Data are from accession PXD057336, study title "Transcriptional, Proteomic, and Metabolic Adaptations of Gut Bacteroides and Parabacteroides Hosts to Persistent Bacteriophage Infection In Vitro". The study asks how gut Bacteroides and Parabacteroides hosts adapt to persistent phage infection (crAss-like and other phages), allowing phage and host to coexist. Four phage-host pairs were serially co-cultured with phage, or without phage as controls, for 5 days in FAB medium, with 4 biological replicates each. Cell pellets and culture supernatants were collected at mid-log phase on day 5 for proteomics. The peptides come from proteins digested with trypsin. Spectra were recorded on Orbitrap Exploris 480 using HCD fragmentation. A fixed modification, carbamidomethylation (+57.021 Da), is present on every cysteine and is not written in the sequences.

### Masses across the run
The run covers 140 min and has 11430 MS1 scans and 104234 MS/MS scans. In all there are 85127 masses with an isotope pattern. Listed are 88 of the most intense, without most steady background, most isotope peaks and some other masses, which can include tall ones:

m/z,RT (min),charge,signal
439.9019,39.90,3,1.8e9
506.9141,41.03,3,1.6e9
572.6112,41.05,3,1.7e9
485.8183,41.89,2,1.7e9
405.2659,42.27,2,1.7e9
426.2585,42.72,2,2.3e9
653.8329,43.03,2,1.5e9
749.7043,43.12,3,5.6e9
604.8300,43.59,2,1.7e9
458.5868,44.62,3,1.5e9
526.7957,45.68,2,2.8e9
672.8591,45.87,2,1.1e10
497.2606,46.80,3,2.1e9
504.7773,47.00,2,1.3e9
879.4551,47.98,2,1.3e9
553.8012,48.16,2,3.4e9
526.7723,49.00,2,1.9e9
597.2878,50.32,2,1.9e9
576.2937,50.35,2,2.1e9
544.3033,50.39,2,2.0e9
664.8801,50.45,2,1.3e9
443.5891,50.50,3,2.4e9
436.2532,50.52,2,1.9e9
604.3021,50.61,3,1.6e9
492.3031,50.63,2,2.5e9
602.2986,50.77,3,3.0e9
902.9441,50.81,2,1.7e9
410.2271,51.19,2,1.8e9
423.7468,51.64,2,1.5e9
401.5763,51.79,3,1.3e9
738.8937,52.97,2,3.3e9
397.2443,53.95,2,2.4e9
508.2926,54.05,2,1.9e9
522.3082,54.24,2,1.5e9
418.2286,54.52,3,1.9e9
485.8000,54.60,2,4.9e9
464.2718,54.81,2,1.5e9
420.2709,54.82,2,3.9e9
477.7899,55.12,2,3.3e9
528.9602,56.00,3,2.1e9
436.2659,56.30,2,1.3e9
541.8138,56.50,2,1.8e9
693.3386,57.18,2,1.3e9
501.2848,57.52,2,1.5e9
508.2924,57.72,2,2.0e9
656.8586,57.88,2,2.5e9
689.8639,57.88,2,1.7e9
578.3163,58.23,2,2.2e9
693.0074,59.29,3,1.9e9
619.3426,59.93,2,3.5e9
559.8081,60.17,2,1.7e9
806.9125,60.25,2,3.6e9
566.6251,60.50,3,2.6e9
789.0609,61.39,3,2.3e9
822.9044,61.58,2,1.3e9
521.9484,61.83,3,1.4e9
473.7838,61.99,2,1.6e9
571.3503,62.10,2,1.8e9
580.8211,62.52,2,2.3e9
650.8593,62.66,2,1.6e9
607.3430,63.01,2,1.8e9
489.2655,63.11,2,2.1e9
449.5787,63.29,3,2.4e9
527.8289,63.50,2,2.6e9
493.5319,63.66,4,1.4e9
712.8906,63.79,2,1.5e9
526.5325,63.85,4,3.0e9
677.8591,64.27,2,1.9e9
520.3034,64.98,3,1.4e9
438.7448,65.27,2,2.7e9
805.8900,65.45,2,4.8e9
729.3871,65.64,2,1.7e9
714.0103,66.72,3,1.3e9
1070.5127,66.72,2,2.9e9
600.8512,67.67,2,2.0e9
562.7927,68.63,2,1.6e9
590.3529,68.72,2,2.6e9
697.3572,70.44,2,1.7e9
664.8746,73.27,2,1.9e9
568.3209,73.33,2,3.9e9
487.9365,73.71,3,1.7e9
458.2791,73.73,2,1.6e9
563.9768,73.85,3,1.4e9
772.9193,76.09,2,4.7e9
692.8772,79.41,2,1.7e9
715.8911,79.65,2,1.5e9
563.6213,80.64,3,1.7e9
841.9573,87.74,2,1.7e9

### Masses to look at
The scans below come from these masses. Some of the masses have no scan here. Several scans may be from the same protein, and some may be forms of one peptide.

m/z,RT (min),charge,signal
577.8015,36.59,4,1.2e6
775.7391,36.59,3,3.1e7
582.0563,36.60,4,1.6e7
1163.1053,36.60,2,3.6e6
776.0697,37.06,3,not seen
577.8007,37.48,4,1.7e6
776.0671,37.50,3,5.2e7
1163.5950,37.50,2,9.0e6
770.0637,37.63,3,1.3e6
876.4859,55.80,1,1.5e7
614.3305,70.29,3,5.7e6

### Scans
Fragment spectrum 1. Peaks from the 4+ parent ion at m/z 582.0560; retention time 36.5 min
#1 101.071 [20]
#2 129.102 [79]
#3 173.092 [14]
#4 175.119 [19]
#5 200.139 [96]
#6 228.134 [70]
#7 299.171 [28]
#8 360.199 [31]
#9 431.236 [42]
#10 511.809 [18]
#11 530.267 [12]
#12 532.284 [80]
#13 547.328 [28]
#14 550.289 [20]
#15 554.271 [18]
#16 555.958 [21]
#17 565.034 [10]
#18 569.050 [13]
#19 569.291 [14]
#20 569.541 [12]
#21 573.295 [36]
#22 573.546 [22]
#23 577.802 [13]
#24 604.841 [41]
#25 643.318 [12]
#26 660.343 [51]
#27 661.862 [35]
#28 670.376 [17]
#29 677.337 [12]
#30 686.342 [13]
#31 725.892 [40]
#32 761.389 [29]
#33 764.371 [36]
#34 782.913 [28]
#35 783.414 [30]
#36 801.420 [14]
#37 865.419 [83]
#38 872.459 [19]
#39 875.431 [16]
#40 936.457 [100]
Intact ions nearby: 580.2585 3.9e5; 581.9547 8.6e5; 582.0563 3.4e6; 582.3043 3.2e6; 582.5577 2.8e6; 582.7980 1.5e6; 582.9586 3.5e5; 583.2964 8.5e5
Potential peptides:
1. KLTAANGRPIADNQNTQTAGQR: almost certain, 99%
Fragment annotation: 101.071 is imm Q, 175.119 is y1, 360.199 is y3, 431.236 is y4, 511.809 is b10²⁺, 532.284 is y5, 547.328 is b11²⁺, 555.958 is b16³⁺, 577.802 is prec-NH3⁴⁺, 604.841 is b12²⁺, 643.318 is y6-NH3, 660.343 is y6, 661.862 is b13²⁺, 725.892 is b14²⁺, 761.389 is y7, 782.913 is b15²⁺, 783.414 is b15²⁺ 13C, 875.431 is y8
Probable second peptide in the scan: NLATSQM(ox)VQR (2+), giving 228.134 is b2, 299.171 is b3, 677.337 is y5, 764.371 is y6, 865.419 is y7, 936.457 is y8

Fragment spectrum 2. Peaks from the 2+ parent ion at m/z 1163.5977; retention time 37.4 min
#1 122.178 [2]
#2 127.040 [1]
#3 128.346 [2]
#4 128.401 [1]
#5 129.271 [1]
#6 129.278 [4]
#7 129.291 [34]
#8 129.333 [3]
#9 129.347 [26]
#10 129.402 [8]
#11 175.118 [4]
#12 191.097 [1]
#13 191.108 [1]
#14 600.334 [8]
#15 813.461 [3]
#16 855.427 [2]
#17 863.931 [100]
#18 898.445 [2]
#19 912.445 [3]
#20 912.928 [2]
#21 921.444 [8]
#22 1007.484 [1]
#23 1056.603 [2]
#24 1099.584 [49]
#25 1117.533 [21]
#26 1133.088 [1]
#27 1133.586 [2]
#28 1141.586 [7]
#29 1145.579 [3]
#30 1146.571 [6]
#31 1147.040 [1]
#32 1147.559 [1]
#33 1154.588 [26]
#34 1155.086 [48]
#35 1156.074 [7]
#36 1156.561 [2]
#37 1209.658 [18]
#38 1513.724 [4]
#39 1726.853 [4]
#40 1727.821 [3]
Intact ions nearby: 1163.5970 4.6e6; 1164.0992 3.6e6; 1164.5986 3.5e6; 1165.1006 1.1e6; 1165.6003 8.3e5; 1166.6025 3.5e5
Potential peptides:
1. KLTAAN(deam)GRPIADNQNTQTAGQR: about even, 60%
Fragment annotation: 175.118 is y1, 600.334 is b6, 813.461 is b8, 863.931 is y16²⁺, 912.445 is y17-H2O²⁺, 912.928 is y17-NH3²⁺, 921.444 is y17²⁺, 1117.533 is y10, 1154.588 is prec-H2O²⁺, 1155.086 is prec-NH3²⁺, 1209.658 is b12, 1513.724 is y14, 1726.853 is y16

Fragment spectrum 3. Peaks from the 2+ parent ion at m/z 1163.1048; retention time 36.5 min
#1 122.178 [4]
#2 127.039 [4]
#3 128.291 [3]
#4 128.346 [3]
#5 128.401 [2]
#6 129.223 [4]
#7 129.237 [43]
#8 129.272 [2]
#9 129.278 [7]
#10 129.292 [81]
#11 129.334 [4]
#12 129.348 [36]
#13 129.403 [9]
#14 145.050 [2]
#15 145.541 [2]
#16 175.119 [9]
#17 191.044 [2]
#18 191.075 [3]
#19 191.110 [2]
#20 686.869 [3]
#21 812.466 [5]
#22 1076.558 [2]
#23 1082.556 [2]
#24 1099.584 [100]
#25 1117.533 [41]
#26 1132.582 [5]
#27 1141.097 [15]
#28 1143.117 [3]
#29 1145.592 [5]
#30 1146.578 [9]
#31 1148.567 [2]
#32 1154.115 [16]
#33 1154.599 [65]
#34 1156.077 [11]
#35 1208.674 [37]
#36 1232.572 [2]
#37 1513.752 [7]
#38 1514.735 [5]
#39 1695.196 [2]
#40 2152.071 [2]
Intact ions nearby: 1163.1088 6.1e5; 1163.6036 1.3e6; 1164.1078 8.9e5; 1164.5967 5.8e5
Potential peptides:
1. KLTAANGRPIADNQNTQTAGQR: about even, 60%
Fragment annotation: 175.119 is y1, 812.466 is b8, 1117.533 is y10, 1154.115 is prec-H2O²⁺, 1154.599 is prec-NH3²⁺, 1208.674 is b12, 1232.572 is y11, 1513.752 is y14

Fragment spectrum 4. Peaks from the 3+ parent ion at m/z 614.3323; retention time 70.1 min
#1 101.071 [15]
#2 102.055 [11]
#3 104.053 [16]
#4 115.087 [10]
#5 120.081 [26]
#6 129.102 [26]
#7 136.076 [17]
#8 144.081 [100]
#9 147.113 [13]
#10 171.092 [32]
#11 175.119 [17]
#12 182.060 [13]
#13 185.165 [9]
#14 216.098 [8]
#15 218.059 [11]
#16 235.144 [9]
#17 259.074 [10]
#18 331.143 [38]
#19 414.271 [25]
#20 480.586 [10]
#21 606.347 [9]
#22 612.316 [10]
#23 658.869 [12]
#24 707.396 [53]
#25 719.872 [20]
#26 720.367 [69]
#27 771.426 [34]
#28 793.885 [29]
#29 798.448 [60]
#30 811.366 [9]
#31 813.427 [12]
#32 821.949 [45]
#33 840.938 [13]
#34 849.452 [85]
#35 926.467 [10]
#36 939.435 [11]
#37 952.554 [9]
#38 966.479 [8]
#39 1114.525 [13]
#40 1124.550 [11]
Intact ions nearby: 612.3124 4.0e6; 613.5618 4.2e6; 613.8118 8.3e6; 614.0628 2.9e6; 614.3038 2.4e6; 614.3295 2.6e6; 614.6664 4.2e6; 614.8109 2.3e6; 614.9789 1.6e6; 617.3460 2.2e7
Potential peptides:
1. AAIFSKVGKQTECFVR: highly likely, 90%
Fragment annotation: 101.071 is imm Q, 102.055 is imm E, 115.087 is a2, 120.081 is imm F, 175.119 is y1, 612.316 is y10²⁺, 719.872 is y12²⁺, 811.366 is y6, 840.938 is y14-H2O²⁺, 939.435 is y7, 1124.550 is y9

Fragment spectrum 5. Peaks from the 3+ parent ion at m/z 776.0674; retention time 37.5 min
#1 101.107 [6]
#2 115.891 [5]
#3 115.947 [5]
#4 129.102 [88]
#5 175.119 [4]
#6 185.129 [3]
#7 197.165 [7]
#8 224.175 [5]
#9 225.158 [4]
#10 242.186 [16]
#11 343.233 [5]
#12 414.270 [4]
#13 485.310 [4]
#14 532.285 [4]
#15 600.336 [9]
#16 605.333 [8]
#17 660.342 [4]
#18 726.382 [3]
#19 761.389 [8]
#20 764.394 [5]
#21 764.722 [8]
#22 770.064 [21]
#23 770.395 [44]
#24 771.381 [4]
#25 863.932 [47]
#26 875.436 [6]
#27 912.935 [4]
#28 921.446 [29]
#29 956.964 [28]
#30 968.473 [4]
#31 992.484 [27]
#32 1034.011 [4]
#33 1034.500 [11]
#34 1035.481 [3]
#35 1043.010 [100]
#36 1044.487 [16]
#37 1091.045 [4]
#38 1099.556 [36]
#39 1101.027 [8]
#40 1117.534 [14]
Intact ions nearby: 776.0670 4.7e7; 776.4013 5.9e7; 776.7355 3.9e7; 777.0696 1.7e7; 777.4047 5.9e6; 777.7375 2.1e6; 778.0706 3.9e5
Against scan 1, the neutral mass is about 0.99 Da heavier. The peaks in common include that scan's y1, y5, y6, y7 and y8. Shifted by that mass, divided by the ion's charge: that scan's b12²⁺ to 605.333, b14²⁺ to 726.382.
Potential peptides:
1. KLTAAN(deam)GRPIADNQNTQTAGQR: almost certain, 99%
Fragment annotation: 101.107 is a1, 175.119 is y1, 185.129 is int IA, 224.175 is b2-H2O, 225.158 is b2-NH3, 242.186 is b2, 343.233 is b3, 414.270 is b4, 485.310 is b5, 532.285 is y5, 600.336 is b6, 605.333 is b12²⁺, 660.342 is y6, 726.382 is b14²⁺, 761.389 is y7, 770.064 is prec-H2O³⁺, 770.395 is prec-NH3³⁺, 863.932 is y16²⁺, 875.436 is y8, 912.935 is y17-NH3²⁺, 921.446 is y17²⁺, 956.964 is y18²⁺, 992.484 is y19²⁺, 1034.011 is y20-H2O²⁺, 1034.500 is y20-NH3²⁺, 1043.010 is y20²⁺, 1091.045 is y21-NH3²⁺, 1099.556 is y21²⁺, 1117.534 is y10

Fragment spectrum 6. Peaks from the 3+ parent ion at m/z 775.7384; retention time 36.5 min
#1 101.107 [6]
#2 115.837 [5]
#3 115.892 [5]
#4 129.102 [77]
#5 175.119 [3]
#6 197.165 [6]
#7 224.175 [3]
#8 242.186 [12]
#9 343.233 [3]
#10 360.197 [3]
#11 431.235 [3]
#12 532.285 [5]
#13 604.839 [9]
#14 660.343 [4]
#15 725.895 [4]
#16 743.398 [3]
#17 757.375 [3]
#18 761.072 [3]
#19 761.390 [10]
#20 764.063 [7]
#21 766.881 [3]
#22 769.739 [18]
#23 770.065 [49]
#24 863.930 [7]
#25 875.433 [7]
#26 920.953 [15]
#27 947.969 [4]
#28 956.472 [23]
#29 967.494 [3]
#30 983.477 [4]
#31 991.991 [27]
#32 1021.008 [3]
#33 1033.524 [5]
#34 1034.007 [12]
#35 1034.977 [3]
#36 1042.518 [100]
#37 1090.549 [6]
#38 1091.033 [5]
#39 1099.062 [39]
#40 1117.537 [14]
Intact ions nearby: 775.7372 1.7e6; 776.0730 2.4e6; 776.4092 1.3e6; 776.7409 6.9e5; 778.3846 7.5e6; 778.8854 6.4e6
The same neutral mass as scan 1, at another charge and at about the same time. The peaks in common include scan 1's b14²⁺, y1, y3, y4, y5, y6, y7 and y8.
Potential peptides:
1. KLTAANGRPIADNQNTQTAGQR: almost certain, 99%
Fragment annotation: 101.107 is a1, 175.119 is y1, 224.175 is b2-H2O, 242.186 is b2, 343.233 is b3, 360.197 is y3, 431.235 is y4, 532.285 is y5, 604.839 is b12²⁺, 660.343 is y6, 725.895 is b14²⁺, 757.375 is y14²⁺, 761.390 is y7, 769.739 is prec-H2O³⁺, 770.065 is prec-NH3³⁺, 863.930 is y16²⁺, 875.433 is y8, 920.953 is y17²⁺, 947.969 is y18-NH3²⁺, 956.472 is y18²⁺, 983.477 is y19-NH3²⁺, 991.991 is y19²⁺, 1034.007 is y20-NH3²⁺, 1042.518 is y20²⁺, 1090.549 is y21-NH3²⁺, 1099.062 is y21²⁺, 1117.537 is y10

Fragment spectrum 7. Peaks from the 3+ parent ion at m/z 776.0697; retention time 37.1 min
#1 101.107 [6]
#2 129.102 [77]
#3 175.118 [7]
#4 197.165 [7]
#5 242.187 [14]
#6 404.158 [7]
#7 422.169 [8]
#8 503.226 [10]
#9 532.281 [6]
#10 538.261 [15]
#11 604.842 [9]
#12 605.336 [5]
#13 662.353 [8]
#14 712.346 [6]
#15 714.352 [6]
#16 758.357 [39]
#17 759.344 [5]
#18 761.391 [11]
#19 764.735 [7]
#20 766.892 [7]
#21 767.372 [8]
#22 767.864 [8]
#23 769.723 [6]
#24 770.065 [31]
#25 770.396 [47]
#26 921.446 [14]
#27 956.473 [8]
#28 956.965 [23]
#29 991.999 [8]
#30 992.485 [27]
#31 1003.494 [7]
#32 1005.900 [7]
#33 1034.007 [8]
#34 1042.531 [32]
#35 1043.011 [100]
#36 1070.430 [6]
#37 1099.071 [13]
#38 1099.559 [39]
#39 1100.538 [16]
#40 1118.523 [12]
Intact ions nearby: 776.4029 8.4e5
Potential peptides:
1. KLTAANGRPIADN(deam)QNTQTAGQR: less likely, 35%
Fragment annotation: 101.107 is a1, 175.118 is y1, 242.187 is b2, 532.281 is y5, 604.842 is b12²⁺, 662.353 is b13²⁺, 761.391 is y7, 770.065 is prec-H2O³⁺, 770.396 is prec-NH3³⁺, 921.446 is y17²⁺, 956.965 is y18²⁺, 992.485 is y19²⁺, 1003.494 is y9, 1034.007 is y20-H2O²⁺, 1043.011 is y20²⁺, 1099.559 is y21²⁺, 1118.523 is y10

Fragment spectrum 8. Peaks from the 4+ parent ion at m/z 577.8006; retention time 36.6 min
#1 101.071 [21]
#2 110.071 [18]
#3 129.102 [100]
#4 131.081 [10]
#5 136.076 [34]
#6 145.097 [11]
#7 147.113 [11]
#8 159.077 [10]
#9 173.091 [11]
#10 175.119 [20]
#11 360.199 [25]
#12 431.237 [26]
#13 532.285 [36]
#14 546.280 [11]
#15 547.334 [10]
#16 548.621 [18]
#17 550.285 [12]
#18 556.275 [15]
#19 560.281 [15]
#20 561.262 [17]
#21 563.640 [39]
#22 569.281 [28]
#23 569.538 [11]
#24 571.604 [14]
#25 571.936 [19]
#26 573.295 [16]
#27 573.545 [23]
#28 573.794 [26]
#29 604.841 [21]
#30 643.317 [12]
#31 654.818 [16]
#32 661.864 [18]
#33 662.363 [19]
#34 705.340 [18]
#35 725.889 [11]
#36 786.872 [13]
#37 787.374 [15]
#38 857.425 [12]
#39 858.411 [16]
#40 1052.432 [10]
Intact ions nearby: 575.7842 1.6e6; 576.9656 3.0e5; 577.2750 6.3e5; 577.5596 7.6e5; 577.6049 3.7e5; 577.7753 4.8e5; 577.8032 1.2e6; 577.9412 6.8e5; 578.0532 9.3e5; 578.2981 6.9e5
Potential peptides:
1. KLTAANGRPIADNQNTQ(-nh3)TAGQR: less likely, 25%
2. KLTAANGRPIADNQN(-nh3)TQTAGQR: less likely, 15%
The fragments leave the site open.
Fragment annotation, taking the likeliest candidate: 101.071 is imm Q, 175.119 is y1, 360.199 is y3, 431.237 is y4, 532.285 is y5, 547.334 is b11²⁺, 573.295 is prec-H2O⁴⁺, 573.545 is prec-NH3⁴⁺, 573.794 is prec-NH3⁴⁺ 13C, 604.841 is b12²⁺, 643.317 is y6, 661.864 is b13²⁺, 662.363 is b13²⁺ 13C, 725.889 is b14²⁺, 858.411 is y8

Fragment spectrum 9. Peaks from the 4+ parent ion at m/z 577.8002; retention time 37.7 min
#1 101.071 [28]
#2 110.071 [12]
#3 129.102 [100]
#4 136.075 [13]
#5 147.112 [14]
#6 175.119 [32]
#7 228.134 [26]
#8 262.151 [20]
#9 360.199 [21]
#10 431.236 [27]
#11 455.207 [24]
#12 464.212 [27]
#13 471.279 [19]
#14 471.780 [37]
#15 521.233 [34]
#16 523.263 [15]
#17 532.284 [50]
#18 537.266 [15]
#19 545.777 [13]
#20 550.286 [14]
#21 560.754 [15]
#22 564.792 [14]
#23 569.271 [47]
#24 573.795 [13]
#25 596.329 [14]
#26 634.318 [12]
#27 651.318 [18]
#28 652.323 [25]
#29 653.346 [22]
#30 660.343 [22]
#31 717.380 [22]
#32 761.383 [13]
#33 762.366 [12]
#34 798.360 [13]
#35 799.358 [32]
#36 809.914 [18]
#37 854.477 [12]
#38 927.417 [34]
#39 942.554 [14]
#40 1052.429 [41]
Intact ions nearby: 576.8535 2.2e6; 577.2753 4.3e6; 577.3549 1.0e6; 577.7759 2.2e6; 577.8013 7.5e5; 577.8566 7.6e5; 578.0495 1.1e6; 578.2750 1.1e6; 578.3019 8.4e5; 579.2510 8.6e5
Potential peptides:
1. KLTAAN(-nh3)GRPIADNQNTQTAGQR: less likely, 30%
Fragment annotation: 101.071 is imm Q, 175.119 is y1, 360.199 is y3, 431.236 is y4, 532.284 is y5, 545.777 is y21⁴⁺, 550.286 is b16³⁺, 596.329 is b12²⁺, 653.346 is b13²⁺, 660.343 is y6, 717.380 is b14²⁺, 761.383 is y7

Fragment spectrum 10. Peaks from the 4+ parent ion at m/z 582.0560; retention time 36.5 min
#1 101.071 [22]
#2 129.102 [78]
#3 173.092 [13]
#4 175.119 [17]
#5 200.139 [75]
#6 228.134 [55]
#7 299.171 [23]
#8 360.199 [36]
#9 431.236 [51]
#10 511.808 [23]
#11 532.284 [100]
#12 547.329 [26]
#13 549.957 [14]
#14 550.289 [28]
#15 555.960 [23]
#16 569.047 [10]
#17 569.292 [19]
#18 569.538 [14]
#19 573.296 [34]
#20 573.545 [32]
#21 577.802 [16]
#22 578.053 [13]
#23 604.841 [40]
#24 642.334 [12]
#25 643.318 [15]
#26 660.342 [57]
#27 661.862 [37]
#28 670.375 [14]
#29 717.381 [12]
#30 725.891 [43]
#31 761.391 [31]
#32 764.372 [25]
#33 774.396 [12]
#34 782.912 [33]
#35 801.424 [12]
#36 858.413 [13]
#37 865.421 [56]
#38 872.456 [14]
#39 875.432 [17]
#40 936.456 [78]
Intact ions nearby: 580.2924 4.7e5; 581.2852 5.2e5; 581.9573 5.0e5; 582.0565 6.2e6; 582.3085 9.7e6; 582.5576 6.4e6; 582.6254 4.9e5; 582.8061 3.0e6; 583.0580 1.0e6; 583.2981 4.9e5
The same precursor as scan 1 and at about the same time. The peaks in common include that scan's b16³⁺, y1, y3, y4, y5, y6, y7 and y8.
Potential peptides:
1. KLTAANGRPIADNQNTQTAGQR: almost certain, 99%
Fragment annotation: 101.071 is imm Q, 173.092 is int TA, 175.119 is y1, 360.199 is y3, 431.236 is y4, 511.808 is b10²⁺, 532.284 is y5, 547.329 is b11²⁺, 555.960 is b16³⁺, 577.802 is prec-NH3⁴⁺, 578.053 is prec-NH3⁴⁺ 13C, 604.841 is b12²⁺, 642.334 is y6-H2O, 643.318 is y6-NH3, 660.342 is y6, 661.862 is b13²⁺, 717.381 is b14-NH3²⁺, 725.891 is b14²⁺, 761.391 is y7, 774.396 is b15-NH3²⁺, 782.912 is b15²⁺, 858.413 is y8-NH3, 875.432 is y8
Probable second peptide in the scan: NLATSQM(ox)VQR (2+), giving 228.134 is b2, 299.171 is b3, 764.372 is y6, 865.421 is y7, 936.456 is y8

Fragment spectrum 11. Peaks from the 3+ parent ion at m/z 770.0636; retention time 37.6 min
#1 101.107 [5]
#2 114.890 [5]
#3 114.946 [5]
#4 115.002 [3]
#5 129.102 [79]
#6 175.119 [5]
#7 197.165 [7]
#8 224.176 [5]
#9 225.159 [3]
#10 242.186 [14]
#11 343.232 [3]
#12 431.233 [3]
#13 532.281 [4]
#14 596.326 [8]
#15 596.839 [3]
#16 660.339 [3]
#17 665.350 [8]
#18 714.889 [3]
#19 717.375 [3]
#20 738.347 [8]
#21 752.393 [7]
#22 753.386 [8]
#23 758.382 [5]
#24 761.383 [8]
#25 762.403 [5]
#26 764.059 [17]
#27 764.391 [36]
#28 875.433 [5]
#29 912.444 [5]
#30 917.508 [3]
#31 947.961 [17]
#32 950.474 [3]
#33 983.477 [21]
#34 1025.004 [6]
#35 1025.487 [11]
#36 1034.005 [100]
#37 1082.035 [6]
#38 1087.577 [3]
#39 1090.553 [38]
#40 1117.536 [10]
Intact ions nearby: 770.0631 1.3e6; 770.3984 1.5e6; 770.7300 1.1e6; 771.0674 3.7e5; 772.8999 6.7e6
Relative to scan 6, the neutral mass is about 17.02 Da lighter. Shared peaks include that scan's b3, y1, y4, y5, y6, y7, y8 and y10. Shifted by that mass, divided by the ion's charge: scan 6's b12²⁺ to 596.326, b14²⁺ to 717.375, y17²⁺ to 912.444, y18²⁺ to 947.961, y19²⁺ to 983.477.
Potential peptides:
1. KLTAAN(-nh3)GRPIADNQNTQTAGQR: more likely than not, 65%
Fragment annotation: 101.107 is a1, 175.119 is y1, 224.176 is b2-H2O, 225.159 is b2-NH3, 242.186 is b2, 343.232 is b3, 431.233 is y4, 532.281 is y5, 596.326 is b12²⁺, 660.339 is y6, 717.375 is b14²⁺, 761.383 is y7, 764.059 is prec-H2O³⁺, 764.391 is prec-NH3³⁺, 875.433 is y8, 912.444 is y17²⁺, 947.961 is y18²⁺, 983.477 is y19²⁺, 1025.004 is y20-H2O²⁺, 1025.487 is y20-NH3²⁺, 1034.005 is y20²⁺, 1082.035 is y21-NH3²⁺, 1090.553 is y21²⁺, 1117.536 is y10

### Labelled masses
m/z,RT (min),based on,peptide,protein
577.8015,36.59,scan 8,KLTAANGRPIADNQNTQ(-nh3)TAGQR (only a guess),"Catalase (A0A3E4L2N4), if the peptide is right"
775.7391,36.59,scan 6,KLTAANGRPIADNQNTQTAGQR,Catalase (A0A3E4L2N4)
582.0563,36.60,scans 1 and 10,KLTAANGRPIADNQNTQTAGQR,Catalase (A0A3E4L2N4)
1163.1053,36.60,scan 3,KLTAANGRPIADNQNTQTAGQR (uncertain),"Catalase (A0A3E4L2N4), if the peptide is right"
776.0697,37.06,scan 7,KLTAANGRPIADN(deam)QNTQTAGQR (only a guess),"Catalase (A0A3E4L2N4), if the peptide is right"
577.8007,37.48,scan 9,KLTAAN(-nh3)GRPIADNQNTQTAGQR (only a guess),"Catalase (A0A3E4L2N4), if the peptide is right"
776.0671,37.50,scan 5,KLTAAN(deam)GRPIADNQNTQTAGQR,Catalase (A0A3E4L2N4)
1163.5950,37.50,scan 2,KLTAAN(deam)GRPIADNQNTQTAGQR (uncertain),"Catalase (A0A3E4L2N4), if the peptide is right"
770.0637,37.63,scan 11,KLTAAN(-nh3)GRPIADNQNTQTAGQR (uncertain),"Catalase (A0A3E4L2N4), if the peptide is right"
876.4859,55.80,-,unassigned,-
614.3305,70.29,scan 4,AAIFSKVGKQTECFVR,a variant or close relative of Catalase (A0A3E4L2N4)

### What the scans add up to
- Scans 1, 4, 5, 6 and 10: 2 peptides of Catalase (DWZ32_19950, A0A3E4L2N4, Bacteroides intestinalis) or of its close relatives. Scans 2, 3, 7, 8, 9 and 11 may belong here too.